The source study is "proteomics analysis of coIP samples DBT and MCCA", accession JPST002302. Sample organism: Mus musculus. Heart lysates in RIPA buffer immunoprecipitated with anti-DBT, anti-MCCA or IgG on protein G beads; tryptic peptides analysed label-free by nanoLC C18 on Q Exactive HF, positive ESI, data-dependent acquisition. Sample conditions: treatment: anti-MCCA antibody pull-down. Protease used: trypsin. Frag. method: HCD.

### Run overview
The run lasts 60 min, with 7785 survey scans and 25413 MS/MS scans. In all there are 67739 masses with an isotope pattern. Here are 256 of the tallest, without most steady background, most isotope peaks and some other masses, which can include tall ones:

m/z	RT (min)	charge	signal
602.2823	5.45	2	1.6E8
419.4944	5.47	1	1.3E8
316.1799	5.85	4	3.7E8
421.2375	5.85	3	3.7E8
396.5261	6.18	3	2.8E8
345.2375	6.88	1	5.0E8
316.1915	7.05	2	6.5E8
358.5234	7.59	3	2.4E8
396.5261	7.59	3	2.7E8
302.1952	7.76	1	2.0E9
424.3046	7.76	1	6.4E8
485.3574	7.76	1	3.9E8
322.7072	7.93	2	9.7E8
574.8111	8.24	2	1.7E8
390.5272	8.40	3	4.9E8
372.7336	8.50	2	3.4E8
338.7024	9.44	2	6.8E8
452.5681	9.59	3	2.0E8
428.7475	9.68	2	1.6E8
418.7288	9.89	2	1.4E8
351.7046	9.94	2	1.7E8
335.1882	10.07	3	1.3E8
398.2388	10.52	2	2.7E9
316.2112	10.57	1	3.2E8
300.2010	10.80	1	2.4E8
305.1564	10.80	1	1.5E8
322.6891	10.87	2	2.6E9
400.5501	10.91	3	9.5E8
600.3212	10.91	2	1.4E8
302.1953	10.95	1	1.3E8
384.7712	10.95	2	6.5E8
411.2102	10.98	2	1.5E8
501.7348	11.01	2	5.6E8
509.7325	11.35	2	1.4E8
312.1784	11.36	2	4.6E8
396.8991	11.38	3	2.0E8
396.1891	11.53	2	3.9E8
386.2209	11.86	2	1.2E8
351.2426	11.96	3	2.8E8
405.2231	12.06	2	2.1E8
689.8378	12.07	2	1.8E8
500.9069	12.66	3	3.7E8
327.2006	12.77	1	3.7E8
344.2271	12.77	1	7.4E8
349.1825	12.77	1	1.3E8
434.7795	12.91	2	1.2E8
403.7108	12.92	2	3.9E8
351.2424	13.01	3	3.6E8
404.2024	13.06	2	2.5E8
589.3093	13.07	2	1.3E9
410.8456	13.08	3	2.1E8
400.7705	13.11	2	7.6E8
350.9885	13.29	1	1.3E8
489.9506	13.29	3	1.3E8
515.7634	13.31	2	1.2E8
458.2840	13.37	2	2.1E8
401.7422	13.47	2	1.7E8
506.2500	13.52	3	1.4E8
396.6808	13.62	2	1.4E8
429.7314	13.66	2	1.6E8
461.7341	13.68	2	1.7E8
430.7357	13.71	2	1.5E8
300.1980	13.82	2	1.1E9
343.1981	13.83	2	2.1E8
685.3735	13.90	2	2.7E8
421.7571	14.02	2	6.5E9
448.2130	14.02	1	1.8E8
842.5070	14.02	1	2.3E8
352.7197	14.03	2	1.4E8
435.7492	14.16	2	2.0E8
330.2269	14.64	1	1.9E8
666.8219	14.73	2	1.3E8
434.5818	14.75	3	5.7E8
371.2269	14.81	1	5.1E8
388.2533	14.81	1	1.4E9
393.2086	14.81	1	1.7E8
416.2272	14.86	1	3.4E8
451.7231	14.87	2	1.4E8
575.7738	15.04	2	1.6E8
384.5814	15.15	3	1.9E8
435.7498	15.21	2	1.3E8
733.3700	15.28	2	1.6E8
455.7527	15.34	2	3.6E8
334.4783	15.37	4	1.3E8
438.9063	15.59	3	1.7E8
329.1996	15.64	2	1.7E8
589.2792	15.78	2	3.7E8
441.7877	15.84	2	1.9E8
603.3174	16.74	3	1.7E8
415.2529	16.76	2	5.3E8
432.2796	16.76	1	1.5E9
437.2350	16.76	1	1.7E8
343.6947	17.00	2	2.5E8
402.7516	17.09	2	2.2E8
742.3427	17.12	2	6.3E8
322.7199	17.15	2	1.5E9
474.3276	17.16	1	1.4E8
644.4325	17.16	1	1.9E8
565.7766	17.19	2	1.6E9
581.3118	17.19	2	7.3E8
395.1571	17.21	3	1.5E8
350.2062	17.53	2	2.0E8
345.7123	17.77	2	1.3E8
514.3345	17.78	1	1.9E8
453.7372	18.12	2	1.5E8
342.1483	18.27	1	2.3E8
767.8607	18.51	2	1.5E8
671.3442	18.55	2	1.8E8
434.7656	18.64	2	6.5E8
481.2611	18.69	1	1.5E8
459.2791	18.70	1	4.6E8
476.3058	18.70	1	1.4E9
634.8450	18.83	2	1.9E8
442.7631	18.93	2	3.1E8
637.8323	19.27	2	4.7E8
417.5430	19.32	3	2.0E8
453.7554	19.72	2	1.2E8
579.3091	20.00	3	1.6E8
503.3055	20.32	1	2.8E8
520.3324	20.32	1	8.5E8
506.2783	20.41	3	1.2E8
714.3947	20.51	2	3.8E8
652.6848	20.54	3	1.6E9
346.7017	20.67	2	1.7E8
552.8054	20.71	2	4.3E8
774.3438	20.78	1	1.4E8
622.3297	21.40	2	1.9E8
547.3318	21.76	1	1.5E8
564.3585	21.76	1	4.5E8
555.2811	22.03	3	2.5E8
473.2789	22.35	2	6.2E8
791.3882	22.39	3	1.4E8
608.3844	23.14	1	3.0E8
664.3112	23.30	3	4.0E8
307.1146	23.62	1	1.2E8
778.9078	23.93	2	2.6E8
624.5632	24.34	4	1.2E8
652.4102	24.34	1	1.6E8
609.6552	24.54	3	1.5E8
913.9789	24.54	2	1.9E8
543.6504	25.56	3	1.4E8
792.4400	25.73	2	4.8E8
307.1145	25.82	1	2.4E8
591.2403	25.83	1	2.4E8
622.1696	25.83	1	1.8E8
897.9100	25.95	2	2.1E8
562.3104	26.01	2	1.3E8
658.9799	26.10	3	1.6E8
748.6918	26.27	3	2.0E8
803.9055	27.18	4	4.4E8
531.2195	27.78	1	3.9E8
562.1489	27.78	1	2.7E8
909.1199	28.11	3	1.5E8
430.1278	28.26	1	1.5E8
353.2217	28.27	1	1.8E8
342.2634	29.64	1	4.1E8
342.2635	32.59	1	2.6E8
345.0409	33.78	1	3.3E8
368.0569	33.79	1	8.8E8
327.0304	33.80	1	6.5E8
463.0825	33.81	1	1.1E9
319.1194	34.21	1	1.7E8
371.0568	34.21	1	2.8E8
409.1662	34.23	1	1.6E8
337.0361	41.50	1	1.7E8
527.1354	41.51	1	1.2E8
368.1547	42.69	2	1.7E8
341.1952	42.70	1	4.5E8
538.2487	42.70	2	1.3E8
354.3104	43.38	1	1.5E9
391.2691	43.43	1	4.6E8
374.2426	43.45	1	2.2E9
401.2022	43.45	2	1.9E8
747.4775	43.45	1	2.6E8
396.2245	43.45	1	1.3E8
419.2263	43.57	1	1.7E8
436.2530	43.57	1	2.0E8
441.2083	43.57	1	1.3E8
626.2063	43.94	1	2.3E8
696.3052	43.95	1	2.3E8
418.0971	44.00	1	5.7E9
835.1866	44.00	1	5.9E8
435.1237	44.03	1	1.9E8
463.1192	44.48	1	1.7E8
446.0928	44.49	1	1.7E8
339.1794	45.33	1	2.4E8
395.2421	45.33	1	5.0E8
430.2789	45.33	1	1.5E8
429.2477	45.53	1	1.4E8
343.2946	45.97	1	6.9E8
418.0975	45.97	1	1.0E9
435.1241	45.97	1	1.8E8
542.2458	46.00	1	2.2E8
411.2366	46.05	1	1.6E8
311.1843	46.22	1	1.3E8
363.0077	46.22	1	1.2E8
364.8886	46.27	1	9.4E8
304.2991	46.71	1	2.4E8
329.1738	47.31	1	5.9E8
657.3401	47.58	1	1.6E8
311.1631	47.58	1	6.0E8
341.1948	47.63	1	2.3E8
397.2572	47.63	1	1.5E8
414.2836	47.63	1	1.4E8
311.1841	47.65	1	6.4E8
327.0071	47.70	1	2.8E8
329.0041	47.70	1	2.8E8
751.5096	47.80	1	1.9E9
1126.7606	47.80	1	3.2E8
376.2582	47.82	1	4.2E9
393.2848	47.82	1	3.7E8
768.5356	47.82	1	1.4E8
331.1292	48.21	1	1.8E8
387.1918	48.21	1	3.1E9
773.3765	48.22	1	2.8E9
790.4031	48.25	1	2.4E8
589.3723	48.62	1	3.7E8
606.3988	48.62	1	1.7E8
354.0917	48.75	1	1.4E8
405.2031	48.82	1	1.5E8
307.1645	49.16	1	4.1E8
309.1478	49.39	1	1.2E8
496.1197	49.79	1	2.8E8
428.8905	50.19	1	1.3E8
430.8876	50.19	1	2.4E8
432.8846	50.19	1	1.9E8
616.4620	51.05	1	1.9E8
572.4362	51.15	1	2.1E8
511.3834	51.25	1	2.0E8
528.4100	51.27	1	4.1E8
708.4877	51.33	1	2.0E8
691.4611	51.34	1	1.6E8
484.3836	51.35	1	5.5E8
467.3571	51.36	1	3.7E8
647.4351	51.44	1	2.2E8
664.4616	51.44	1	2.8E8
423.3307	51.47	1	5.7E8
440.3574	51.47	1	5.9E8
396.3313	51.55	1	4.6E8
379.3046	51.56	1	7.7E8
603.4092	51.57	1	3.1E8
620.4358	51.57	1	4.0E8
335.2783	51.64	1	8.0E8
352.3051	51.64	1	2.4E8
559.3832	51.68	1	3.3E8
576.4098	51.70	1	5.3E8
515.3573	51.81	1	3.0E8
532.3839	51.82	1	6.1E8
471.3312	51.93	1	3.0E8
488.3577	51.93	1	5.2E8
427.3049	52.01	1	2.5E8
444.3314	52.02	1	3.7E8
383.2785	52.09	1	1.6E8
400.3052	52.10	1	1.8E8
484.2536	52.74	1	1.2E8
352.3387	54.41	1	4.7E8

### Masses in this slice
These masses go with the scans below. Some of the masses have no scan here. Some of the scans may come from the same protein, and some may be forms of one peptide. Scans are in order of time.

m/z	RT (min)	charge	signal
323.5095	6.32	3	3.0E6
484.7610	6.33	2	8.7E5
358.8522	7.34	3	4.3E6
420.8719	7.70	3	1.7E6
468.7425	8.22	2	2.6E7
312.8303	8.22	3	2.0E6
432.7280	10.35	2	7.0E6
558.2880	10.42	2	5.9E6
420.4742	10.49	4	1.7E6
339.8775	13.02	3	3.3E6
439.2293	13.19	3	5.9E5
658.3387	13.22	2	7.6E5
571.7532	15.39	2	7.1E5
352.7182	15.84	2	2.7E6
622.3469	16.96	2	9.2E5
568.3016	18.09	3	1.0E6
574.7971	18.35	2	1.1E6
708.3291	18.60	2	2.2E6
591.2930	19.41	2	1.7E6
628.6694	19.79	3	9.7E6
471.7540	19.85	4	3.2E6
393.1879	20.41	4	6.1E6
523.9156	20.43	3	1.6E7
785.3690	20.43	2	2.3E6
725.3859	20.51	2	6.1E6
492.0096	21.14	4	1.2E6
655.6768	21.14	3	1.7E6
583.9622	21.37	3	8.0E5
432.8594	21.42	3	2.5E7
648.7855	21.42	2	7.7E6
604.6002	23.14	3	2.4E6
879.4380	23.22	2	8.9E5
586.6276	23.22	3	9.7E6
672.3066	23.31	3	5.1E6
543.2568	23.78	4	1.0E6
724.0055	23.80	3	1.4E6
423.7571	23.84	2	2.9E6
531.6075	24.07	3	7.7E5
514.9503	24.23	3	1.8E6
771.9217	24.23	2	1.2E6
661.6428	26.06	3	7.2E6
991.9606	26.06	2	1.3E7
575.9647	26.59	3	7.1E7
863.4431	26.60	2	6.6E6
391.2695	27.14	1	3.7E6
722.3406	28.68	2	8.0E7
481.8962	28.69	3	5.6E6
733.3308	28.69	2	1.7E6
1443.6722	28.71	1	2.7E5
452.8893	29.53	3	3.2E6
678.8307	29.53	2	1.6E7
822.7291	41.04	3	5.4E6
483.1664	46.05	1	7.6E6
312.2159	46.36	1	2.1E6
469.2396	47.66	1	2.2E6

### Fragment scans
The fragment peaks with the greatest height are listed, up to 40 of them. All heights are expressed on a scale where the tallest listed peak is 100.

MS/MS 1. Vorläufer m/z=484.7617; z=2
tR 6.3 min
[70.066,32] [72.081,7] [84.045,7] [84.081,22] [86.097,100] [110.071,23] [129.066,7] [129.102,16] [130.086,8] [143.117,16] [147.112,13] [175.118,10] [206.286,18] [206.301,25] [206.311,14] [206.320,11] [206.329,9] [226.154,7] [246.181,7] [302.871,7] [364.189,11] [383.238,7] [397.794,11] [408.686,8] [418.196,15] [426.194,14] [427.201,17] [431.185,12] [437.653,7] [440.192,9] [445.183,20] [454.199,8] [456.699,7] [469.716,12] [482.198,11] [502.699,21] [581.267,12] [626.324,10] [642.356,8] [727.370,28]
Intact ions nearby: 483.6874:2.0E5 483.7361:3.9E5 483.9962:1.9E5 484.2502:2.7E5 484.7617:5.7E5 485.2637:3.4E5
Marked peaks: [(147.112, "y1"), (246.181, "y2"), (383.238, "y3"), (626.324, "y5"), (727.370, "y6"), (364.189, "y6++"), (129.066, "b2"), (129.102, "y1-H2O"), (130.086, "y1-NH3"), (482.198, "TDQH internal"), (72.081, "V immonium"), (84.045, "Q-NH3 immonium"), (84.081, "K-NH3 immonium"), (86.097, "L/I immonium"), (110.071, "H immonium")]
Peptide: AGLTDQHVK
Assignment confidence: almost certain
Other possibilities: none found

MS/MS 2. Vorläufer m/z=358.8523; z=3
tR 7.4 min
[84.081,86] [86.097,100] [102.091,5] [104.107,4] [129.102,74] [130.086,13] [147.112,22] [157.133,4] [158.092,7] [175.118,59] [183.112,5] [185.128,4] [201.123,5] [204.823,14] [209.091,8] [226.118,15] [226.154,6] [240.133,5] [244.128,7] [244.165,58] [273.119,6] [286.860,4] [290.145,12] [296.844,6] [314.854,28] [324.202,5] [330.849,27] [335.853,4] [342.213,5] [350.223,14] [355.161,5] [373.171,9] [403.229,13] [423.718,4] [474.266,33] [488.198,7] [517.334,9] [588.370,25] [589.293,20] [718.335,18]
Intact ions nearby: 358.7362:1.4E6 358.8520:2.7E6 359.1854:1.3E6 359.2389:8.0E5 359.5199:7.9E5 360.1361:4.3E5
Marked peaks: [(175.118, "y1"), (290.145, "y2"), (403.229, "y3"), (474.266, "y4"), (589.293, "y5"), (718.335, "y6"), (423.718, "y7++"), (158.092, "y1-NH3"), (273.119, "y2-NH3"), (201.123, "a2"), (355.161, "DKE-H2O internal"), (373.171, "DKE internal"), (488.198, "DKEN[Deamidated] internal"), (84.081, "K-NH3 immonium"), (86.097, "L/I immonium")]
Peptide: LDKEN[Deamidated]AIDR
Assignment confidence: about even
Other possibilities: LDKEN[Deamidated]ALDR - about even
Leucine and isoleucine cannot be told apart here.

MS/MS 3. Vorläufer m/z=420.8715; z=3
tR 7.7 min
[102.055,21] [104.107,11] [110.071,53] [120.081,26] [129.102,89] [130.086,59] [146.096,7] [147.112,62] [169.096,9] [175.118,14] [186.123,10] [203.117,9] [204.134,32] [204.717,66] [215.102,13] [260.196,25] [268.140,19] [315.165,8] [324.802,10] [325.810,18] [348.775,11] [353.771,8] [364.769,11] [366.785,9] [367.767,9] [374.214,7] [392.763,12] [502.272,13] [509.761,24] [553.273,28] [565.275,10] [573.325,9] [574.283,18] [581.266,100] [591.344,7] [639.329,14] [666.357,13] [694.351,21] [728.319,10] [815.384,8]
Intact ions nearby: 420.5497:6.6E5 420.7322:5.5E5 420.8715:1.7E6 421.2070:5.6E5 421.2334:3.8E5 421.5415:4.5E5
Marked peaks: [(147.112, "y1"), (204.134, "y2"), (509.761, "y9++"), (574.283, "y10++"), (728.319, "b6"), (129.102, "y1-H2O"), (130.086, "y1-NH3"), (186.123, "y2-H2O"), (315.165, "y3-H2O"), (565.275, "y10-H2O++"), (581.266, "b5-H2O"), (215.102, "a2"), (102.055, "E immonium")]
Peptide: [Acetyl]-AEERAELSEGK
Assignment confidence: highly likely
Other possibilities: none found

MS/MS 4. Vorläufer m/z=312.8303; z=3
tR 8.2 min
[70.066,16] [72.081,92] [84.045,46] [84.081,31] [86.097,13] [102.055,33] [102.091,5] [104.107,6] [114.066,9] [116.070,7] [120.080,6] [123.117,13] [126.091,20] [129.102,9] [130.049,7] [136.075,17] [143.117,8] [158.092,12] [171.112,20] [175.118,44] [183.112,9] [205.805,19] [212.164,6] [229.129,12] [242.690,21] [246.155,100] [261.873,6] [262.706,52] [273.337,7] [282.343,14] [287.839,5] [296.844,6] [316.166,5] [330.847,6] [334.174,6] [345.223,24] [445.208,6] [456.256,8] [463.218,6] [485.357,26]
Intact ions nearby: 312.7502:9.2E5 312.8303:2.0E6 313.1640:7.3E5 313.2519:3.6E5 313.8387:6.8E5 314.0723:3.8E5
Marked peaks: [(175.118, "y1"), (246.155, "y2"), (345.223, "y3"), (171.112, "b1"), (334.174, "b2"), (463.218, "b3"), (158.092, "y1-NH3"), (229.129, "y2-NH3"), (456.256, "y4-H2O"), (316.166, "b2-H2O"), (445.208, "b3-H2O"), (143.117, "a1"), (72.081, "V immonium"), (84.045, "E-H2O immonium"), (84.081, "K-NH3 immonium"), (102.055, "E immonium"), (136.075, "Y immonium")]
Peptide: [Acetyl]-KYEEVAR
Assignment confidence: highly likely
Other possibilities: none found

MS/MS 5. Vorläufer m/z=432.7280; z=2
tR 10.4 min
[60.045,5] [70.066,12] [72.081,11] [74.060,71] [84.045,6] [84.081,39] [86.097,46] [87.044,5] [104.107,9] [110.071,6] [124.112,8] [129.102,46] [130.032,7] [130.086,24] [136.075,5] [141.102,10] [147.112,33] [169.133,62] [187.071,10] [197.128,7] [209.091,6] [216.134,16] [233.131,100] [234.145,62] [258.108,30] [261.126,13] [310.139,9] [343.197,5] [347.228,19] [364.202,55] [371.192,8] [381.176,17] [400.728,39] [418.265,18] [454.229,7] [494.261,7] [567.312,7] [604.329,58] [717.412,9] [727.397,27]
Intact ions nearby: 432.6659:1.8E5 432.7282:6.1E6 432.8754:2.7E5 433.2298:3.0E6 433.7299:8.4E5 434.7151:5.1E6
Marked peaks: [(147.112, "y1"), (234.145, "y2"), (347.228, "y3"), (418.265, "y4"), (604.329, "y6"), (717.412, "y7"), (261.126, "b2"), (129.102, "y1-H2O"), (130.086, "y1-NH3"), (216.134, "y2-H2O"), (197.128, "b2-CH4SO"), (454.229, "b5-CH4SO"), (567.312, "b6-CH4SO"), (233.131, "a2"), (400.728, "prec-CH4SO++"), (187.071, "GE internal"), (258.108, "GEA internal"), (371.192, "LGEA internal"), (60.045, "S immonium"), (84.045, "E-H2O immonium"), (84.081, "K-NH3 immonium"), (86.097, "L/I immonium")]
Peptide: M[Oxidation]LGEALSK
Assignment confidence: almost certain
Other possibilities: none found

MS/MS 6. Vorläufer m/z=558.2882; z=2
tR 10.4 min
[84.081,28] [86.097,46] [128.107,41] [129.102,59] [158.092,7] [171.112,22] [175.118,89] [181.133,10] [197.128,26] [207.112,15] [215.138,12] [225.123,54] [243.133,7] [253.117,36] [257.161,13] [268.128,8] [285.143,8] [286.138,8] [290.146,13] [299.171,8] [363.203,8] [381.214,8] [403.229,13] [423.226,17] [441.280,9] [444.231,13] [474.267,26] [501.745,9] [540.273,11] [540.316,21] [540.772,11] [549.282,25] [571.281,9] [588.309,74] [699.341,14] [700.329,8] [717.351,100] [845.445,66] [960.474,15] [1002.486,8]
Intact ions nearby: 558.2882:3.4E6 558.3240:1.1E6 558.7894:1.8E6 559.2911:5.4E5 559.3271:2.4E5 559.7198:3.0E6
Marked peaks: [(175.118, "y1"), (290.146, "y2"), (403.229, "y3"), (474.267, "y4"), (588.309, "y5"), (717.351, "y6"), (845.445, "y7"), (423.226, "y7++"), (960.474, "y8"), (158.092, "y1-NH3"), (571.281, "y5-NH3"), (699.341, "y6-H2O"), (700.329, "y6-NH3"), (253.117, "b2-H2O"), (381.214, "b3-H2O"), (128.107, "a1"), (243.133, "a2"), (549.282, "prec-H2O++"), (299.171, "NAI internal"), (84.081, "K-NH3 immonium"), (86.097, "L/I immonium")]
Peptide: [Acetyl]-LDKENAIDR
Assignment confidence: about even
Other possibilities: [Acetyl]-LDKENALDR - about even
Leucine and isoleucine cannot be told apart here.

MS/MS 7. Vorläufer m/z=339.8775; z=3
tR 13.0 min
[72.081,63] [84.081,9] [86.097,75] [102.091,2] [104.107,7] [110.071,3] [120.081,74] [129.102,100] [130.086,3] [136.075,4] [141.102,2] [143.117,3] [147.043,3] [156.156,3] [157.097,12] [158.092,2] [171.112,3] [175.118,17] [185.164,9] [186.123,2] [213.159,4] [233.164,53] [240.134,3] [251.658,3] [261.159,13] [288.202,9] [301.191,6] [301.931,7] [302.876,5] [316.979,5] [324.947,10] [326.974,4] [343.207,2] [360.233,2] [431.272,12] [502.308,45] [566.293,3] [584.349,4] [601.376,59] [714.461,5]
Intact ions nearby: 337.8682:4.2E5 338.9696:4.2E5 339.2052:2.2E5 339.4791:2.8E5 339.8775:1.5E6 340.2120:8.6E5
Marked peaks: [(175.118, "y1"), (360.233, "y2"), (431.272, "y3"), (502.308, "y4"), (251.658, "y4++"), (601.376, "y5"), (301.191, "y5++"), (714.461, "y6"), (157.097, "b2"), (158.092, "y1-NH3"), (343.207, "y2-NH3"), (584.349, "y5-NH3"), (129.102, "a2"), (143.117, "VA-CO internal"), (171.112, "VA internal"), (185.164, "IV-CO internal"), (213.159, "IV internal"), (233.164, "FI-CO internal"), (261.159, "FI internal"), (72.081, "V immonium"), (86.097, "L/I immonium"), (120.081, "F immonium")]
Peptide: GVFIVAAK[Carbamidomethyl]R
Assignment confidence: highly likely
Other possibilities: none found

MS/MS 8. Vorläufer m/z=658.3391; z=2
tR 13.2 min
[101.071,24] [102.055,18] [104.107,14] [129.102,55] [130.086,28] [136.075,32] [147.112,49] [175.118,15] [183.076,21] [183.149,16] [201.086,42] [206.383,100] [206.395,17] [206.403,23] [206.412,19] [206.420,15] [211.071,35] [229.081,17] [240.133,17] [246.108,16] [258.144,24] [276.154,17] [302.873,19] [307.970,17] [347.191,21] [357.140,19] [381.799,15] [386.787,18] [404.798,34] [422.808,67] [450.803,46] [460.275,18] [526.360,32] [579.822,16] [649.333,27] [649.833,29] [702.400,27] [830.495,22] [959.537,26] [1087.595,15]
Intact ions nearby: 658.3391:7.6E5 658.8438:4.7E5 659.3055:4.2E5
Marked peaks: [(147.112, "y1"), (276.154, "y2"), (347.191, "y3"), (460.275, "y4"), (702.400, "y6"), (830.495, "y7"), (959.537, "y8"), (1087.595, "y9"), (579.822, "y10++"), (229.081, "b2"), (357.140, "b3"), (129.102, "y1-H2O"), (130.086, "y1-NH3"), (258.144, "y2-H2O"), (211.071, "b2-H2O"), (201.086, "a2"), (649.333, "prec-H2O++"), (101.071, "Q immonium"), (102.055, "E immonium"), (649.833, "prec-H2O++ M+1")]
Peptide: [Acetyl]-DAQEKLELAEK
Assignment confidence: highly likely
Other possibilities: none found

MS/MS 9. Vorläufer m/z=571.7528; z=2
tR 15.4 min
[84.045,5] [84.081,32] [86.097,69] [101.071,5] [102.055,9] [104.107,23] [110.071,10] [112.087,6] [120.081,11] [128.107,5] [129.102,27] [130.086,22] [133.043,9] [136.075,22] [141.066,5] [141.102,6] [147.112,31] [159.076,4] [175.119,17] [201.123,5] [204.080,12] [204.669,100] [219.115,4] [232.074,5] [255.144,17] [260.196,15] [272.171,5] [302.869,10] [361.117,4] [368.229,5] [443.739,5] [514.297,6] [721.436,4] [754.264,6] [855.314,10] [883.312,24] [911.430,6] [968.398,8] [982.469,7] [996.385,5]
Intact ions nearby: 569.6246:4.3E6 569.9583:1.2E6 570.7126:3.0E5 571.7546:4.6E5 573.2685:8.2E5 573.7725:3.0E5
Marked peaks: [(147.112, "y1"), (260.196, "y2"), (911.430, "y7"), (982.469, "y8"), (232.074, "b2"), (361.117, "b3"), (754.264, "b6"), (883.312, "b7"), (996.385, "b8"), (129.102, "y1-H2O"), (130.086, "y1-NH3"), (133.043, "a1"), (204.080, "a2"), (855.314, "a7"), (968.398, "a8"), (84.045, "E-H2O immonium"), (84.081, "K-NH3 immonium"), (86.097, "L/I immonium"), (102.055, "E immonium")]
Peptide: C[Carbamidomethyl]AELEEELK, carrying a sodium ion in place of a proton (+21.982 Da) at an undetermined site
Assignment confidence: highly likely
Other possibilities: none found

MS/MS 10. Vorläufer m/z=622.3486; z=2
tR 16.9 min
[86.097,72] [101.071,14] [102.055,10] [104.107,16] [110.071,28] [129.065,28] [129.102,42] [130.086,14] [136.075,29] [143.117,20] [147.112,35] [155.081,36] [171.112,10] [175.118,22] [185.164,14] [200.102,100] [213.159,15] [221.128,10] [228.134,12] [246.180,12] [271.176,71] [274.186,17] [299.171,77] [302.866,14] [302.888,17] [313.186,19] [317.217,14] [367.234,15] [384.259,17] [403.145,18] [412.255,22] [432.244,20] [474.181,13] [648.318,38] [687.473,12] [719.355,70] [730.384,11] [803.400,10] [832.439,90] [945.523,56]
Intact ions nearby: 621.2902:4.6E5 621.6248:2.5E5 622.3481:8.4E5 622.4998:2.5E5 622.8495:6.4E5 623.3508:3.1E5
Marked peaks: [(147.112, "y1"), (246.180, "y2"), (317.217, "y3"), (432.244, "y4"), (648.318, "y6"), (719.355, "y7"), (832.439, "y8"), (945.523, "y9"), (129.065, "b2"), (200.102, "b3"), (299.171, "b4"), (412.255, "b5"), (129.102, "y1-H2O"), (130.086, "y1-NH3"), (101.071, "a2"), (271.176, "a4"), (384.259, "a5"), (143.117, "AV-CO internal"), (171.112, "AV internal"), (185.164, "VI-CO internal"), (213.159, "VI internal"), (228.134, "GAV internal"), (403.145, "ASED internal"), (86.097, "L/I immonium"), (102.055, "E immonium")]
Peptide: AGAVIIASEDAVK
Assignment confidence: almost certain
Other possibilities: none found

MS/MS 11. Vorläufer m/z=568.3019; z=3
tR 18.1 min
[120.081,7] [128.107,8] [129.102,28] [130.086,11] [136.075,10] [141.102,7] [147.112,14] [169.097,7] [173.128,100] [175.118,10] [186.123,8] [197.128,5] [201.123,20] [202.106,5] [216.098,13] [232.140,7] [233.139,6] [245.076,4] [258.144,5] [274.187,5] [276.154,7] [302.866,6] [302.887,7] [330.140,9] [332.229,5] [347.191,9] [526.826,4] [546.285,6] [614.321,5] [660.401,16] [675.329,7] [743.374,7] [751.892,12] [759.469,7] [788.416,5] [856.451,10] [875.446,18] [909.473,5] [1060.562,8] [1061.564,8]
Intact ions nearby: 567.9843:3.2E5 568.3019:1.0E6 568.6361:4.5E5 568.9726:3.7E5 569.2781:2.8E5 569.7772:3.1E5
Marked peaks: [(147.112, "y1"), (276.154, "y2"), (347.191, "y3"), (546.285, "y5"), (675.329, "y6"), (788.416, "y7"), (875.446, "y8"), (1060.562, "y9"), (751.892, "y13++"), (201.123, "b2"), (129.102, "y1-H2O"), (130.086, "y1-NH3"), (258.144, "y2-H2O"), (743.374, "y13-NH3++"), (173.128, "a2"), (216.098, "TN internal"), (330.140, "TNN internal"), (1061.564, "y9 M+1")]
Peptide: TVTNNLK[Carbamidomethyl]SLEAQAEK
Assignment confidence: highly likely
Other possibilities: none found

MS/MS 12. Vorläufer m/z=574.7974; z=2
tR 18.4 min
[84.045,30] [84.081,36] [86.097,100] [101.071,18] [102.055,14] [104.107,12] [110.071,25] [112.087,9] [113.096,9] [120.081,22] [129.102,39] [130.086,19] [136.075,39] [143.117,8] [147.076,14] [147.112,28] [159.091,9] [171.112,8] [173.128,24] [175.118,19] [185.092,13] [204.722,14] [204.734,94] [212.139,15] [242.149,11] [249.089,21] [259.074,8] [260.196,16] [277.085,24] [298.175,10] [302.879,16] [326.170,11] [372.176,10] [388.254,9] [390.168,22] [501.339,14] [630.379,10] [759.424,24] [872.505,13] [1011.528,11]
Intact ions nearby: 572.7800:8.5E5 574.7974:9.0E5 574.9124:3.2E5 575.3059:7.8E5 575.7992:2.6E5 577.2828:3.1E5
Marked peaks: [(147.112, "y1"), (260.196, "y2"), (388.254, "y3"), (501.339, "y4"), (630.379, "y5"), (759.424, "y6"), (872.505, "y7"), (277.085, "b2"), (390.168, "b3"), (129.102, "y1-H2O"), (130.086, "y1-NH3"), (259.074, "b2-H2O"), (326.170, "b3-CH4SO"), (249.089, "a2"), (372.176, "ELQ[Deamidated] internal"), (84.045, "E-H2O immonium"), (84.081, "K-NH3 immonium"), (86.097, "L/I immonium"), (101.071, "Q immonium"), (102.055, "E immonium")]
Peptide: M[Oxidation]ELQ[Deamidated]EIQLK
Assignment confidence: about even
Other possibilities: M[Oxidation]EIQ[Deamidated]EIQLK - about even
Leucine and isoleucine cannot be told apart here.

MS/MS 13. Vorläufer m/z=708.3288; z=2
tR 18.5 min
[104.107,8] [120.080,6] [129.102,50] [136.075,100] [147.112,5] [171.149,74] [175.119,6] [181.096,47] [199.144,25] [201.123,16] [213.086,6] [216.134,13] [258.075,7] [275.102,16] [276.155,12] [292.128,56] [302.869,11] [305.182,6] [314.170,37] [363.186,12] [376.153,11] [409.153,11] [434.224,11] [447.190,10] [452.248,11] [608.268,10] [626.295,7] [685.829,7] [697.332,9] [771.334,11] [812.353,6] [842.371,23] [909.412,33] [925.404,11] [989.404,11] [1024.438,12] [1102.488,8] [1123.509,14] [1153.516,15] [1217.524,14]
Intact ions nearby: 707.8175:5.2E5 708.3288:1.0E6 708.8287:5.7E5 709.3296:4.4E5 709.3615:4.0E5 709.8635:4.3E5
Marked peaks: none made
Peptide: unknown

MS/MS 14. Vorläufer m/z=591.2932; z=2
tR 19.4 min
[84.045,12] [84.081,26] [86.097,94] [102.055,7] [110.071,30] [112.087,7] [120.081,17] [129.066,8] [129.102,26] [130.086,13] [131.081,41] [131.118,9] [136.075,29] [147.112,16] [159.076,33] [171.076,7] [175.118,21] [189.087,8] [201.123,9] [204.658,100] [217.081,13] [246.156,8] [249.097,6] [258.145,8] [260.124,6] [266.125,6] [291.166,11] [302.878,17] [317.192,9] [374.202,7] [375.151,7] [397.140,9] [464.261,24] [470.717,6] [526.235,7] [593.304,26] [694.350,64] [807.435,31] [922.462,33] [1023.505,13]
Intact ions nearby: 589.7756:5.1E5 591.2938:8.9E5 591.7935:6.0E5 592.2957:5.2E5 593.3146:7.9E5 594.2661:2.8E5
Marked peaks: [(175.118, "y1"), (246.156, "y2"), (317.192, "y3"), (464.261, "y4"), (593.304, "y5"), (694.350, "y6"), (807.435, "y7"), (922.462, "y8"), (1023.505, "y9"), (159.076, "b2"), (260.124, "b3"), (375.151, "b4"), (131.081, "a2"), (189.087, "TD-CO internal"), (217.081, "TD internal"), (84.045, "E-H2O immonium"), (86.097, "L/I immonium"), (102.055, "E immonium"), (112.087, "R-NH3 immonium"), (120.081, "F immonium")]
Peptide: SATDLTEFAAR
Assignment confidence: almost certain
Other possibilities: none found

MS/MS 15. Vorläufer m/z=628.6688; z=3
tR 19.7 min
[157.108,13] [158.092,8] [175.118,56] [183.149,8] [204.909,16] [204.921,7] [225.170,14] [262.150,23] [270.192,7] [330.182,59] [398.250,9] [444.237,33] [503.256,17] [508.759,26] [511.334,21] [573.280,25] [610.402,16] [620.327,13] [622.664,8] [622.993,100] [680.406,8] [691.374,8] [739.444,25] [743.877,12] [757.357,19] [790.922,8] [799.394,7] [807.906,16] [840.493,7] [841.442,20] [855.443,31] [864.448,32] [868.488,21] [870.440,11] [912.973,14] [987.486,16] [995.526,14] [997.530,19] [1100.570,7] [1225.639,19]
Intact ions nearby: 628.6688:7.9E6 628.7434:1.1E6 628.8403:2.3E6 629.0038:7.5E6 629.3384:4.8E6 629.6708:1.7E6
Marked peaks: [(175.118, "y1"), (503.256, "y4"), (330.182, "y5++"), (444.237, "y7++"), (508.759, "y8++"), (573.280, "y9++"), (743.877, "y12++"), (807.906, "y13++"), (864.448, "y14++"), (270.192, "b2"), (398.250, "b3"), (511.334, "b4"), (610.402, "b5"), (739.444, "b6"), (868.488, "b7"), (997.530, "b8"), (1225.639, "b10"), (691.374, "b11++"), (790.922, "b13++"), (855.443, "b14++"), (157.108, "y1-H2O"), (158.092, "y1-NH3"), (757.357, "y6-NH3"), (870.440, "y7-NH3"), (799.394, "y13-NH3++"), (840.493, "a7"), (622.664, "prec-H2O+++"), (622.993, "prec-NH3+++")]
Peptide: RIQLVEEELDRAQER
Assignment confidence: almost certain
Other possibilities: none found

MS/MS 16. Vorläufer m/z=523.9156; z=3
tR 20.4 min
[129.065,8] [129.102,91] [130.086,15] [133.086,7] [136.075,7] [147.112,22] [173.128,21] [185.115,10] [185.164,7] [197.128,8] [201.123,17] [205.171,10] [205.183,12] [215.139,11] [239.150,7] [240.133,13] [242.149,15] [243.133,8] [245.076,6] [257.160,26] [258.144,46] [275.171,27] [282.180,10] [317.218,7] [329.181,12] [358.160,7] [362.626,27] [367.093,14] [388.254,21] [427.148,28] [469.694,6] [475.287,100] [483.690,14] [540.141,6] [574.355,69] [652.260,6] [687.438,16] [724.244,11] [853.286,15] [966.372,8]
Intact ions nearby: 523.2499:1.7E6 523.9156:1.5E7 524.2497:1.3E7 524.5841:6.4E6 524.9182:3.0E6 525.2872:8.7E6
Marked peaks: [(147.112, "y1"), (275.171, "y2"), (388.254, "y3"), (475.287, "y4"), (574.355, "y5"), (687.438, "y6"), (129.102, "y1-H2O"), (130.086, "y1-NH3"), (257.160, "y2-H2O"), (258.144, "y2-NH3"), (173.128, "SL-CO internal"), (201.123, "SL internal"), (215.139, "EL-CO internal"), (242.149, "QL internal"), (243.133, "EL internal"), (245.076, "DE internal"), (329.181, "SLQ internal"), (358.160, "DEL internal")]
Peptide: SKQLEDELVSLQK with an iron(III) ion in place of three protons (+52.911 Da) (unlocalised)
Assignment confidence: highly likely
Other possibilities: none found

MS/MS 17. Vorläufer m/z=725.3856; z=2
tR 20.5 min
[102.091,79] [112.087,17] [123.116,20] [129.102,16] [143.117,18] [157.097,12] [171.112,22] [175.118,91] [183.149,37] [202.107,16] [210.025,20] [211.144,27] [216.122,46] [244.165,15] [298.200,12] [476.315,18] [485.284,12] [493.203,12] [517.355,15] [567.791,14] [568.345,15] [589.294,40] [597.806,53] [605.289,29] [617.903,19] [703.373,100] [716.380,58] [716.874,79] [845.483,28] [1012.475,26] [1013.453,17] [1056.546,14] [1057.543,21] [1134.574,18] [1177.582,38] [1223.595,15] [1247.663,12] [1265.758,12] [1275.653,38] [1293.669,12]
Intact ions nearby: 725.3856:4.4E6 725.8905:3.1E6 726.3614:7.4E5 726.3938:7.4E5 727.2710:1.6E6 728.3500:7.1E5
Marked peaks: [(175.118, "y1"), (845.483, "y8"), (597.806, "y11++"), (1293.669, "y12"), (157.097, "b2"), (605.289, "b6"), (1275.653, "b13"), (485.284, "y4-H2O"), (1177.582, "y11-NH3"), (589.294, "y11-NH3++"), (129.102, "a2"), (1247.663, "a13"), (716.380, "prec-H2O++"), (716.874, "prec-NH3++"), (112.087, "R-NH3 immonium")]
Peptide: VGVPTETGALTLNR plus a sodium ion in place of a proton (+21.982 Da), site not determined
Assignment confidence: less likely
Other possibilities: none found

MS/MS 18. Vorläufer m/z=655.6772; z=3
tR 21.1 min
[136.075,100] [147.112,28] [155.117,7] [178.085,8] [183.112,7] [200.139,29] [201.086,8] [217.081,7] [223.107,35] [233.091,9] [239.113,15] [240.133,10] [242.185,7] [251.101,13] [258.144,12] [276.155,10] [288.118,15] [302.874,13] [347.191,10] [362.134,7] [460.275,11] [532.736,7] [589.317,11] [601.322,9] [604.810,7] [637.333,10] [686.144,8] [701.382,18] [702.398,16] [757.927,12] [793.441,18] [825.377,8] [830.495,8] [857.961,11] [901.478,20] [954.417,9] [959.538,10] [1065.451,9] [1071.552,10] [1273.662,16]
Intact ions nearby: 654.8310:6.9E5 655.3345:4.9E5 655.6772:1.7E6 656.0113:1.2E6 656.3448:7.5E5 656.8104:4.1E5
Against scan 8, the neutral mass is about 649.35 Da heavier. Shared peaks include that scan's y1, y2, y3, y4, y6, y7 and y8.
Marked peaks: [(147.112, "y1"), (276.155, "y2"), (347.191, "y3"), (460.275, "y4"), (589.317, "y5"), (702.398, "y6"), (830.495, "y7"), (959.538, "y8"), (1273.662, "y11"), (637.333, "y11++"), (701.382, "y12++"), (757.927, "y13++"), (793.441, "y14++"), (857.961, "y15++"), (901.478, "y16++"), (601.322, "y16+++"), (251.101, "b2"), (258.144, "y2-H2O"), (233.091, "b2-H2O"), (362.134, "b3-H2O"), (223.107, "a2"), (201.086, "EA internal"), (217.081, "SE internal"), (242.185, "LK internal"), (288.118, "SEA internal"), (136.075, "Y immonium")]
Peptide: YSEALKDAQEKLELAEK
Assignment confidence: almost certain
Other possibilities: none found

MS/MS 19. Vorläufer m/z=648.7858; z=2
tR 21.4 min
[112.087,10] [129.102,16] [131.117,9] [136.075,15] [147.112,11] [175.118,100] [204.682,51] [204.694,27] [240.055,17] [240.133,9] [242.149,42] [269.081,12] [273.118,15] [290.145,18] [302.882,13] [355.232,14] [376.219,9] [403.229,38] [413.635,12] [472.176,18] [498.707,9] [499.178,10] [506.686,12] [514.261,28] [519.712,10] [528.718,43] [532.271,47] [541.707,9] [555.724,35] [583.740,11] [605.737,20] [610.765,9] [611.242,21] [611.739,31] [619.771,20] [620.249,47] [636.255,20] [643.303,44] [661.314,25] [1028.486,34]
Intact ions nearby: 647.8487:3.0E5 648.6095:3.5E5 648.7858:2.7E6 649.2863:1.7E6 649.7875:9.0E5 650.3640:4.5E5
Marked peaks: [(175.118, "y1"), (290.145, "y2"), (403.229, "y3"), (532.271, "y4"), (661.314, "y5"), (242.149, "b2"), (355.232, "b3"), (636.255, "b5"), (273.118, "y2-NH3"), (514.261, "y4-H2O"), (643.303, "y5-H2O"), (112.087, "R-NH3 immonium")]
Peptide: IQLVEEELDR + an iron(III) ion in place of three protons (+52.911 Da) (site open)
Assignment confidence: highly likely
Other possibilities: none found

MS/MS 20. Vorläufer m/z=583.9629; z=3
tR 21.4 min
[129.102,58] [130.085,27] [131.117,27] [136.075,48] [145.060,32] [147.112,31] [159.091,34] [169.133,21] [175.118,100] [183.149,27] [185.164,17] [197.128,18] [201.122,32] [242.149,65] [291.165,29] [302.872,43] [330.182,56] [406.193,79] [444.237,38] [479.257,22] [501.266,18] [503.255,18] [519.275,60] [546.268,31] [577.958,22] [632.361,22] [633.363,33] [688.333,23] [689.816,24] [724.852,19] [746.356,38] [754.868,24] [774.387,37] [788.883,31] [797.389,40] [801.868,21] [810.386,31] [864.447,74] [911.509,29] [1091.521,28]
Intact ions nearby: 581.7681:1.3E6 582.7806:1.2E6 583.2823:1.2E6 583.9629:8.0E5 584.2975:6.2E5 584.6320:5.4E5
Marked peaks: [(175.118, "y1"), (503.255, "y4"), (330.182, "y5++"), (774.387, "y6"), (444.237, "y7++"), (754.868, "y12++"), (546.268, "y13+++"), (242.149, "b2"), (1091.521, "b9"), (689.816, "y11-NH3++"), (746.356, "y12-NH3++"), (810.386, "y13-NH3++"), (577.958, "prec-H2O+++")]
Peptide: IQLVEEELDRAQER, carrying a sodium ion in place of a proton (+21.982 Da) at an undetermined site
Assignment confidence: about even
Other possibilities: none found

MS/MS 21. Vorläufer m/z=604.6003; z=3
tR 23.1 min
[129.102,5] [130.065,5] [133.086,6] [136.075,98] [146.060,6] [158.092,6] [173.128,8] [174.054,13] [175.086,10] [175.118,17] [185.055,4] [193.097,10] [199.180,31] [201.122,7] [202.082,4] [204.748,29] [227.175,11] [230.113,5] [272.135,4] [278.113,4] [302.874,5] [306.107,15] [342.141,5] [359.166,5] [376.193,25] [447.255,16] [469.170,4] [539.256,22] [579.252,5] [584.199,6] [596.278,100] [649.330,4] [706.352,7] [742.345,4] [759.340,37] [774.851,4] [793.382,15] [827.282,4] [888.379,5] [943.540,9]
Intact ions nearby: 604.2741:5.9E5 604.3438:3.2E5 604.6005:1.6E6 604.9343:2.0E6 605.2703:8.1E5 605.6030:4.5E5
Marked peaks: [(175.118, "y1"), (376.193, "y3"), (539.256, "y4"), (596.278, "y5"), (759.340, "y6"), (888.379, "y7"), (227.175, "b2"), (158.092, "y1-NH3"), (272.135, "y2-NH3"), (359.166, "y3-NH3"), (579.252, "y5-NH3"), (199.180, "a2"), (173.128, "IS-CO internal"), (201.122, "IS internal"), (202.082, "SN internal"), (278.113, "SW[Dioxidation]-CO internal"), (306.107, "SW[Dioxidation] internal"), (469.170, "SW[Dioxidation]Y internal"), (584.199, "SW[Dioxidation]YD internal"), (136.075, "Y immonium")]
Peptide: LISW[Dioxidation]YDNEYGYSNR
Assignment confidence: more likely than not
Other possibilities: none found

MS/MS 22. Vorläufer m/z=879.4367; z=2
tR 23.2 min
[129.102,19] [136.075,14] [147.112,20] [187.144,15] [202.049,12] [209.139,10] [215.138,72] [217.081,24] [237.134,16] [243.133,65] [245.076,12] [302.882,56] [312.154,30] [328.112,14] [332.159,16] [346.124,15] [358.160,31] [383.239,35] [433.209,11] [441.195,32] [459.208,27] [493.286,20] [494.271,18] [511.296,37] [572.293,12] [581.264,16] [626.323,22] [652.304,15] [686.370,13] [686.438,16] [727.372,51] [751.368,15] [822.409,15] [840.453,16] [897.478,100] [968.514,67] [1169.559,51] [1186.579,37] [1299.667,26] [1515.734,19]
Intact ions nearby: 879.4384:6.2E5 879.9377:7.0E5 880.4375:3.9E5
Against scan 1, this peptide measures about 789.35 Da heavier. Shared peaks include that scan's y1, y3, y5 and y6.
Marked peaks: [(147.112, "y1"), (383.239, "y3"), (511.296, "y4"), (626.323, "y5"), (727.372, "y6"), (840.453, "y7"), (897.478, "y8"), (968.514, "y9"), (1186.579, "y10"), (1299.667, "y11"), (1515.734, "y13"), (243.133, "b2"), (358.160, "b3"), (459.208, "b4"), (572.293, "b5"), (129.102, "y1-H2O"), (493.286, "y4-H2O"), (494.271, "y4-NH3"), (1169.559, "y10-NH3"), (441.195, "b4-H2O"), (215.138, "a2"), (209.139, "HV-CO internal"), (217.081, "DT internal"), (237.134, "HV internal"), (245.076, "ED internal"), (328.112, "EDT-H2O internal"), (332.159, "LW[Dioxidation] internal"), (346.124, "EDT internal"), (433.209, "TLW[Dioxidation] internal")]
Peptide: LEDTLW[Dioxidation]AGLTDQHVK
Assignment confidence: highly likely
Other possibilities: none found

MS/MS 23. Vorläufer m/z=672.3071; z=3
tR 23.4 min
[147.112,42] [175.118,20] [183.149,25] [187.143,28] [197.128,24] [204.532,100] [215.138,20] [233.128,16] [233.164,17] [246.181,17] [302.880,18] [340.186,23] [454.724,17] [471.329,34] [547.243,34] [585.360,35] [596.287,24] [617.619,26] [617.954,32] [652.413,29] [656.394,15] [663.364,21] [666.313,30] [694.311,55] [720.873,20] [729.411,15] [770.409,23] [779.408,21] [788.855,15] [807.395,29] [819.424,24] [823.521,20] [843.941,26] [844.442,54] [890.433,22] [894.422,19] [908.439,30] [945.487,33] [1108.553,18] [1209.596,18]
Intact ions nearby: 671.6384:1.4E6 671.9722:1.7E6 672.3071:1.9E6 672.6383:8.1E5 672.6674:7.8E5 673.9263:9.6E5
Marked peaks: [(147.112, "y1"), (246.181, "y2"), (585.360, "y5"), (656.394, "y6"), (819.424, "y7"), (596.287, "y10++")]
Peptide: AANEAGYFNEEM[Dioxidation]APIEVK
Assignment confidence: about even
Other possibilities: none found

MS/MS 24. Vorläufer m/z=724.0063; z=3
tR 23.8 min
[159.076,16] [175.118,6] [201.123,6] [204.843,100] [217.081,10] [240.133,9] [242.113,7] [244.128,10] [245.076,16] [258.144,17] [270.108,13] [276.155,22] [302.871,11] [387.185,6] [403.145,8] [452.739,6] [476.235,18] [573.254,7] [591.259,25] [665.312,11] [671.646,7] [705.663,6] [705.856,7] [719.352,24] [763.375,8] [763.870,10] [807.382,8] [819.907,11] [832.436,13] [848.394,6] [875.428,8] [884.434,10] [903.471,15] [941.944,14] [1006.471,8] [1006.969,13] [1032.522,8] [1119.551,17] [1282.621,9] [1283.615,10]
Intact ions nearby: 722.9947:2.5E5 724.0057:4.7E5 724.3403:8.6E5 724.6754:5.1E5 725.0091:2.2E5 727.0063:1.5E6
Marked peaks: [(276.155, "y2"), (476.235, "y4"), (591.259, "y5"), (719.352, "y6"), (832.436, "y7"), (903.471, "y8"), (1032.522, "y9"), (1119.551, "y10"), (1282.621, "y11"), (705.856, "y12++"), (763.375, "y13++"), (819.907, "y14++"), (884.434, "y15++"), (941.944, "y16++"), (1006.471, "y17++"), (159.076, "b2"), (403.145, "b4"), (258.144, "y2-H2O"), (387.185, "y3-H2O"), (573.254, "y5-H2O"), (875.428, "y15-H2O++"), (270.108, "b3-H2O"), (217.081, "SE internal"), (244.128, "DK internal"), (245.076, "ED internal"), (763.870, "y13++ M+1"), (1006.969, "y17++ M+1"), (1283.615, "y11 M+1")]
Peptide: GTEDELDKYSEALKDAQ[Deamidated]EK
Assignment confidence: almost certain
Other possibilities: none found

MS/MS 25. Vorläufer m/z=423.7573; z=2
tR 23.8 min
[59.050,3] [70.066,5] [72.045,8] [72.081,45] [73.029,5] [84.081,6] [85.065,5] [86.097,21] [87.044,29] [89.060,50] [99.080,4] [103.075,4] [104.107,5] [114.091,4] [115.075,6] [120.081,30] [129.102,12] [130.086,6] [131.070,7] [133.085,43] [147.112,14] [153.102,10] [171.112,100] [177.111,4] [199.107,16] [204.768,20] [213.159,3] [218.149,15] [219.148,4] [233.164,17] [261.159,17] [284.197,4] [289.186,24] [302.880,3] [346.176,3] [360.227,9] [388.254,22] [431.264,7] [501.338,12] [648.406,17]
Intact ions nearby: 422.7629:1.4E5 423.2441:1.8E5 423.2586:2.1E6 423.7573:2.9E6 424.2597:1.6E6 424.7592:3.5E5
Marked peaks: [(147.112, "y1"), (218.149, "y2"), (289.186, "y3"), (388.254, "y4"), (501.338, "y5"), (648.406, "y6"), (199.107, "b2"), (346.176, "b3"), (129.102, "y1-H2O"), (130.086, "y1-NH3"), (72.045, "a1"), (171.112, "a2"), (213.159, "IV internal"), (233.164, "FI-CO internal"), (261.159, "FI internal"), (284.197, "IVA internal"), (360.227, "VFI internal"), (431.264, "FIVA internal"), (72.081, "V immonium"), (84.081, "K-NH3 immonium"), (86.097, "L/I immonium"), (120.081, "F immonium")]
Peptide: [Acetyl]-GVFIVAAK
Assignment confidence: highly likely
Other possibilities: none found

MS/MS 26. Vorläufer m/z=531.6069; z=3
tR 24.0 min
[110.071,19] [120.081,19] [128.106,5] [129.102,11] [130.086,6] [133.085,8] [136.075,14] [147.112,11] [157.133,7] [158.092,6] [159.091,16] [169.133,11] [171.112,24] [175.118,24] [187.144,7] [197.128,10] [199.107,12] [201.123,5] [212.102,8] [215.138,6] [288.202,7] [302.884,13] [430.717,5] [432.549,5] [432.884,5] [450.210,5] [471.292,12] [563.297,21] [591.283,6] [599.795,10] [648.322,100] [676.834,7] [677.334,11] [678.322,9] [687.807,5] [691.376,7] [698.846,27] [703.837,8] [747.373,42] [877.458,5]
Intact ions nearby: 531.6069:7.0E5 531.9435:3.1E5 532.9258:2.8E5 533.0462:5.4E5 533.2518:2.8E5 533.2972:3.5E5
Marked peaks: [(175.118, "y1"), (599.795, "y10++"), (648.322, "y11++"), (432.549, "y11+++"), (698.846, "y12++"), (747.373, "y13++"), (197.128, "b2"), (158.092, "y1-NH3"), (591.283, "y10-NH3++"), (169.133, "a2"), (171.112, "PT-CO internal"), (187.144, "LT-CO internal"), (199.107, "PT internal"), (201.123, "SI internal"), (212.102, "PN internal"), (215.138, "LT internal"), (432.884, "y11+++ M+1")]
Peptide: VPTPNVSIVDLTC[Carbamidomethyl]R + a sodium ion in place of a proton (+21.982 Da) (site open)
Assignment confidence: about even
Other possibilities: none found

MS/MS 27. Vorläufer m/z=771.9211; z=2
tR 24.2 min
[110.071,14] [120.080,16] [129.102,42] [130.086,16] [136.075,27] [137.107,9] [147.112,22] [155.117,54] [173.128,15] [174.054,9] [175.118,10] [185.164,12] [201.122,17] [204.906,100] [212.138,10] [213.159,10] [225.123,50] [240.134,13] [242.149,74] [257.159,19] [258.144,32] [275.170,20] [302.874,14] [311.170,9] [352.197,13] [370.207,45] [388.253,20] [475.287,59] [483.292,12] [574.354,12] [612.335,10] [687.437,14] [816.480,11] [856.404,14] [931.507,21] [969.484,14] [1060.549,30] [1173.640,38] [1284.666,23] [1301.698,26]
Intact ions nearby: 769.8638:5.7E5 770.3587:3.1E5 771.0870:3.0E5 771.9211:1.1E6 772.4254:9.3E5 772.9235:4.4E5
Against scan 16, this peptide measures about 26.90 Da lighter. Shared peaks include scan 16's y1, y2, y3, y4, y5 and y6.
Marked peaks: [(147.112, "y1"), (275.170, "y2"), (388.253, "y3"), (475.287, "y4"), (574.354, "y5"), (687.437, "y6"), (816.480, "y7"), (931.507, "y8"), (1060.549, "y9"), (1173.640, "y10"), (1301.698, "y11"), (242.149, "b2"), (370.207, "b3"), (483.292, "b4"), (612.335, "b5"), (856.404, "b7"), (969.484, "b8"), (129.102, "y1-H2O"), (130.086, "y1-NH3"), (257.159, "y2-H2O"), (258.144, "y2-NH3"), (1284.666, "y11-NH3"), (225.123, "b2-NH3"), (352.197, "b3-H2O"), (173.128, "SL-CO internal"), (185.164, "LV-CO internal"), (201.122, "SL internal"), (213.159, "LV internal")]
Peptide: [Delta:H(2)C(2)]-SKQLEDELVSLQK
Assignment confidence: highly likely
Other possibilities: none found

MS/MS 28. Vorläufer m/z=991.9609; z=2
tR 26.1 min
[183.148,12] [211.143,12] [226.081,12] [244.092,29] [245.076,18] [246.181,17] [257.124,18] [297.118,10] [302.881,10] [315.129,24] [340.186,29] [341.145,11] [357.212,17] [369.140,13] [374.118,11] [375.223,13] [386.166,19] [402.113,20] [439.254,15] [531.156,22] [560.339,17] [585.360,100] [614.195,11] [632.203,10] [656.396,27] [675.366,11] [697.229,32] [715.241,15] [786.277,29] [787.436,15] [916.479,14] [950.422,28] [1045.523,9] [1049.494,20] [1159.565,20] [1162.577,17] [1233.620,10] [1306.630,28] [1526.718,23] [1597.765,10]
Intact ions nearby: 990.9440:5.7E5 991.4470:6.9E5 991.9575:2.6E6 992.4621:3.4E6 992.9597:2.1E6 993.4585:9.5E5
Marked peaks: [(246.181, "y2"), (375.223, "y3"), (585.360, "y5"), (656.396, "y6"), (787.436, "y7"), (916.479, "y8"), (1045.523, "y9"), (1159.565, "y10"), (1306.630, "y11"), (1526.718, "y13"), (1597.765, "y14"), (257.124, "b3"), (386.166, "b4"), (357.212, "y3-H2O"), (369.140, "b4-NH3"), (183.148, "PI-CO internal"), (211.143, "PI internal"), (226.081, "NE-H2O internal"), (244.092, "NE internal"), (297.118, "ANE-H2O internal"), (315.129, "ANE internal"), (340.186, "PIE internal"), (439.254, "PIEV internal")]
Peptide: AANEAGYFNEEMAPIEVK
Assignment confidence: almost certain
Other possibilities: none found

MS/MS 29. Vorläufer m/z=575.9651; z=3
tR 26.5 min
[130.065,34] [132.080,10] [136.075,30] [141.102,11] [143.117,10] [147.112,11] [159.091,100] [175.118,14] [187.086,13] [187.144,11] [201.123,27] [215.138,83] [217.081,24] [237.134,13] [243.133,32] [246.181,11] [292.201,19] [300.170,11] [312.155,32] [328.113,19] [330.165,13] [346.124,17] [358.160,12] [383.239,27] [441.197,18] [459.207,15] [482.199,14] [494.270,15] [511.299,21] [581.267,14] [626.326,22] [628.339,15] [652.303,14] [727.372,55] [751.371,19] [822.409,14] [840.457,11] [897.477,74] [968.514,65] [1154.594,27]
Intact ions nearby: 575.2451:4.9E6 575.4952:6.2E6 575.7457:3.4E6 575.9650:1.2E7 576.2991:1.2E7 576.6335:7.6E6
Relative to scan 22, this peptide measures about 31.99 Da lighter. Shared peaks include that scan's y1, y3, y4, y5, y6, y7, y8 and y9. Shifted by that mass: that scan's y10 to 1154.594.
Marked peaks: [(147.112, "y1"), (246.181, "y2"), (383.239, "y3"), (511.299, "y4"), (626.326, "y5"), (727.372, "y6"), (840.457, "y7"), (897.477, "y8"), (968.514, "y9"), (1154.594, "y10"), (243.133, "b2"), (358.160, "b3"), (459.207, "b4"), (494.270, "y4-NH3"), (441.197, "b4-H2O"), (215.138, "a2"), (330.165, "a3"), (217.081, "DT internal"), (237.134, "HV internal"), (300.170, "LW internal"), (328.113, "EDT-H2O internal"), (346.124, "EDT internal"), (482.199, "TDQH internal"), (159.091, "W immonium")]
Peptide: LEDTLWAGLTDQHVK
Assignment confidence: almost certain
Other possibilities: none found

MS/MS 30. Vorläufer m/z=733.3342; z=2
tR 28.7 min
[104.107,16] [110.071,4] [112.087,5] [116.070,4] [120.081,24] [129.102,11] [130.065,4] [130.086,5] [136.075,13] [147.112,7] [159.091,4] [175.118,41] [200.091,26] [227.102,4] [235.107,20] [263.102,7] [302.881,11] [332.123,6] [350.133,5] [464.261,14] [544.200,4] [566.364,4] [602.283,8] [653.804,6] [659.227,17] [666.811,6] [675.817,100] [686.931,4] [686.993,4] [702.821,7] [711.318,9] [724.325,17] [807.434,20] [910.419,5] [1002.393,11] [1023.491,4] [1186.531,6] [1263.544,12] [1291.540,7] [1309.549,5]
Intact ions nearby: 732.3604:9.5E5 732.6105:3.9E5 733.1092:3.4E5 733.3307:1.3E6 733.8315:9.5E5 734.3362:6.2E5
Marked peaks: none made
Peptide: unidentified

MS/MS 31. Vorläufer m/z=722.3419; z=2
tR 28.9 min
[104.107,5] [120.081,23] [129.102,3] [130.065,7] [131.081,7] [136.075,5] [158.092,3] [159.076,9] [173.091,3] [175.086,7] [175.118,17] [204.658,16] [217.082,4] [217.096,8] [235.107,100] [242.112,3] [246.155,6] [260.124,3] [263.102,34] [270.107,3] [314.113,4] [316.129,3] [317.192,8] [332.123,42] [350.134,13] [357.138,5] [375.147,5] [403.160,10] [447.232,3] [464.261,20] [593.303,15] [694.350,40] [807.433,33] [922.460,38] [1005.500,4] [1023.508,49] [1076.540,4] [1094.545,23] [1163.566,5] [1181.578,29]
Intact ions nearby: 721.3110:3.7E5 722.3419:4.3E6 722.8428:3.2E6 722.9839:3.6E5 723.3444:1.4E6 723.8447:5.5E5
Against scan 14, the neutral mass is about 262.10 Da heavier. Recurring here: scan 14's y2, y3, y4, y5, y6, y7, y8 and y9.
Marked peaks: [(175.118, "y1"), (246.155, "y2"), (317.192, "y3"), (464.261, "y4"), (593.303, "y5"), (694.350, "y6"), (807.433, "y7"), (922.460, "y8"), (1023.508, "y9"), (1094.545, "y10"), (1181.578, "y11"), (263.102, "b2"), (350.134, "b3"), (158.092, "y1-NH3"), (447.232, "y4-NH3"), (1005.500, "y9-H2O"), (1076.540, "y10-H2O"), (1163.566, "y11-H2O"), (332.123, "b3-H2O"), (403.160, "b4-H2O"), (235.107, "a2"), (131.081, "SA-CO internal"), (159.076, "SA internal"), (173.091, "AT internal"), (217.082, "TD internal"), (242.112, "SAT-H2O internal"), (260.124, "SAT internal"), (375.147, "SATD internal"), (120.081, "F immonium")]
Peptide: DFSATDLTEFAAR
Assignment confidence: almost certain
Other possibilities: none found

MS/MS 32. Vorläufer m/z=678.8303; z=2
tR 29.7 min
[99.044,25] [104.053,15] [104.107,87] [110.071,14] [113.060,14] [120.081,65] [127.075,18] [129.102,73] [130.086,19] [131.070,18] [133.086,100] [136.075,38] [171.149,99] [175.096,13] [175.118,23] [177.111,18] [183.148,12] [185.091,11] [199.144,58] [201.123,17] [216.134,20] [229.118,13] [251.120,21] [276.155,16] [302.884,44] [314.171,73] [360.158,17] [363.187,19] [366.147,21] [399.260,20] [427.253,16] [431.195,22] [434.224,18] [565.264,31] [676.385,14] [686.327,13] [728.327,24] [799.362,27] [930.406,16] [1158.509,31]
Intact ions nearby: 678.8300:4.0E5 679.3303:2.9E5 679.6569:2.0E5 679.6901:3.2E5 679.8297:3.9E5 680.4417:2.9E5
Marked peaks: [(276.155, "y2"), (363.187, "y3"), (434.224, "y4"), (565.264, "y5"), (728.327, "y6"), (799.362, "y7"), (930.406, "y8"), (1158.509, "y10"), (199.144, "b2"), (314.171, "b3"), (427.253, "b4"), (171.149, "a2"), (399.260, "a4"), (360.158, "DLM internal"), (366.147, "MAY internal"), (431.195, "DLMA internal"), (104.053, "M immonium"), (136.075, "Y immonium")]
Peptide: VVDLMAYMASKE
Assignment confidence: almost certain
Other possibilities: none found

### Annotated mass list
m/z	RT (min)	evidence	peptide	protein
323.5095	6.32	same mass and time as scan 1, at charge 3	AGLTDQHVK	Acaa2
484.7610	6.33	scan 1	AGLTDQHVK	Acaa2
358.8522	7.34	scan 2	LDKEN[Deamidated]AIDR (I or L uncertain)	Tpm1 (or a close relative)
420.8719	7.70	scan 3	[Acetyl]-AEERAELSEGK	Tpm1
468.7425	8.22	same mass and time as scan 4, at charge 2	[Acetyl]-KYEEVAR	Tpm1 (or a close relative)
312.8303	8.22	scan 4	[Acetyl]-KYEEVAR	Tpm1 (or a close relative)
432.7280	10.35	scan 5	M[Oxidation]LGEALSK	Phb2
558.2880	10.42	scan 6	[Acetyl]-LDKENAIDR (I or L uncertain)	Tpm1 (or a close relative)
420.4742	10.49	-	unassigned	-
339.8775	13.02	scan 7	GVFIVAAK[Carbamidomethyl]R	Acaa2
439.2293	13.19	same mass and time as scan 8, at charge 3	[Acetyl]-DAQEKLELAEK	Tpm1 (or a close relative)
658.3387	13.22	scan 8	[Acetyl]-DAQEKLELAEK	Tpm1 (or a close relative)
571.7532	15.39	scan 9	C[Carbamidomethyl]AELEEELK plus a sodium ion in place of a proton (+21.982 Da), site not determined	Tpm1
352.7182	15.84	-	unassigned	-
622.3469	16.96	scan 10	AGAVIIASEDAVK	Acaa2
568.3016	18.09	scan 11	TVTNNLK[Carbamidomethyl]SLEAQAEK	Tpm1
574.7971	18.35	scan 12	M[Oxidation]ELQ[Deamidated]EIQLK (I or L uncertain)	Tpm1 (or a close relative)
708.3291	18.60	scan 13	unassigned	-
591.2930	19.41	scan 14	SATDLTEFAAR	Acaa2
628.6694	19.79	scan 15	RIQLVEEELDRAQER	Tpm1 (or a close relative)
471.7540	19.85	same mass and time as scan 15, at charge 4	RIQLVEEELDRAQER	Tpm1 (or a close relative)
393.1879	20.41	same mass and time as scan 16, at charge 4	SKQLEDELVSLQK and an iron(III) ion in place of three protons (+52.911 Da), position not fixed by the fragments	Tpm1
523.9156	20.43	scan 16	SKQLEDELVSLQK + an iron(III) ion in place of three protons (+52.911 Da) (site open)	Tpm1
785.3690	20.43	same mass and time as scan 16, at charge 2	SKQLEDELVSLQK and an iron(III) ion in place of three protons (+52.911 Da), position not fixed by the fragments	Tpm1
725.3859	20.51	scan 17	VGVPTETGALTLNR plus a sodium ion in place of a proton (+21.982 Da), site not determined (only a guess)	Acaa2, if the peptide is right
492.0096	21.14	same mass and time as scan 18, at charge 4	YSEALKDAQEKLELAEK	Tpm1 (or a close relative)
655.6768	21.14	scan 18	YSEALKDAQEKLELAEK	Tpm1 (or a close relative)
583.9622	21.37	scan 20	IQLVEEELDRAQER plus a sodium ion in place of a proton (+21.982 Da), site not determined (only a guess)	Tpm1 (or a close relative), if the peptide is right
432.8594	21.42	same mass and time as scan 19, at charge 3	IQLVEEELDR with an iron(III) ion in place of three protons (+52.911 Da); the site is not settled	Tpm1 (or a close relative)
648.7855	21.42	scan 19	IQLVEEELDR + an iron(III) ion in place of three protons (+52.911 Da) (site open)	Tpm1 (or a close relative)
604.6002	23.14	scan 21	LISW[Dioxidation]YDNEYGYSNR (uncertain)	Gapdh, if the peptide is right
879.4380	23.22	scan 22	LEDTLW[Dioxidation]AGLTDQHVK	Acaa2
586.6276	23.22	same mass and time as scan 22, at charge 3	LEDTLW[Dioxidation]AGLTDQHVK	Acaa2
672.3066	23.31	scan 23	AANEAGYFNEEM[Dioxidation]APIEVK (only a guess)	Acaa2, if the peptide is right
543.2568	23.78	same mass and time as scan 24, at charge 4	GTEDELDKYSEALKDAQ[Deamidated]EK	Tpm1 (or a close relative)
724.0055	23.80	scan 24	GTEDELDKYSEALKDAQ[Deamidated]EK	Tpm1 (or a close relative)
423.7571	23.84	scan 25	[Acetyl]-GVFIVAAK	Acaa2
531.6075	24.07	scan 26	VPTPNVSIVDLTC[Carbamidomethyl]R, carrying a sodium ion in place of a proton (+21.982 Da) at an undetermined site (only a guess)	a variant or close relative of Gapdh, if the peptide is right
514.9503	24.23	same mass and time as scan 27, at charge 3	[Delta:H(2)C(2)]-SKQLEDELVSLQK	Tpm1
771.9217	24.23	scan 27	[Delta:H(2)C(2)]-SKQLEDELVSLQK	Tpm1
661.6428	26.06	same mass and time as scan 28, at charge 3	AANEAGYFNEEMAPIEVK	Acaa2
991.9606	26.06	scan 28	AANEAGYFNEEMAPIEVK	Acaa2
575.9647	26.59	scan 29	LEDTLWAGLTDQHVK	Acaa2
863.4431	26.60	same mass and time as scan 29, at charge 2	LEDTLWAGLTDQHVK	Acaa2
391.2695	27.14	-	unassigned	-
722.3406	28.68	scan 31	DFSATDLTEFAAR	Acaa2
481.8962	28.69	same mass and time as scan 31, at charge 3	DFSATDLTEFAAR	Acaa2
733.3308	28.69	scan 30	unassigned	-
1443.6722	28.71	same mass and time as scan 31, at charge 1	DFSATDLTEFAAR	Acaa2
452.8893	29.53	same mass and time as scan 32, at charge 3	VVDLMAYMASKE	Gapdh
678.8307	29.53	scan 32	VVDLMAYMASKE	Gapdh
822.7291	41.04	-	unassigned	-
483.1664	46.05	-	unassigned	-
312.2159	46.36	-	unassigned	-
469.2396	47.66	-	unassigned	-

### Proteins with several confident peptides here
- Scans 1, 7, 10, 14, 22, 25, 28, 29 and 31: 8 peptides of 3-ketoacyl-CoA thiolase, mitochondrial (Acaa2, Q8BWT1). These scans cover residues 6-14, 26-38, 144-158, 192-209 and 257-269 of its 397 residues. Scans 17 and 23 may belong here too.
- Scans 2, 3, 4, 6, 8, 9, 11, 12, 15, 16, 18, 19, 24 and 27: 12 peptides of Tropomyosin alpha-1 chain (Tpm1, P58771). These scans cover residues 13-21, 36-48, 52-76, 91-105, 141-149, 161-167 and 179-213 of its 284 residues. 8 of the peptides could also come from a close relative. Scan 20 may belong here too.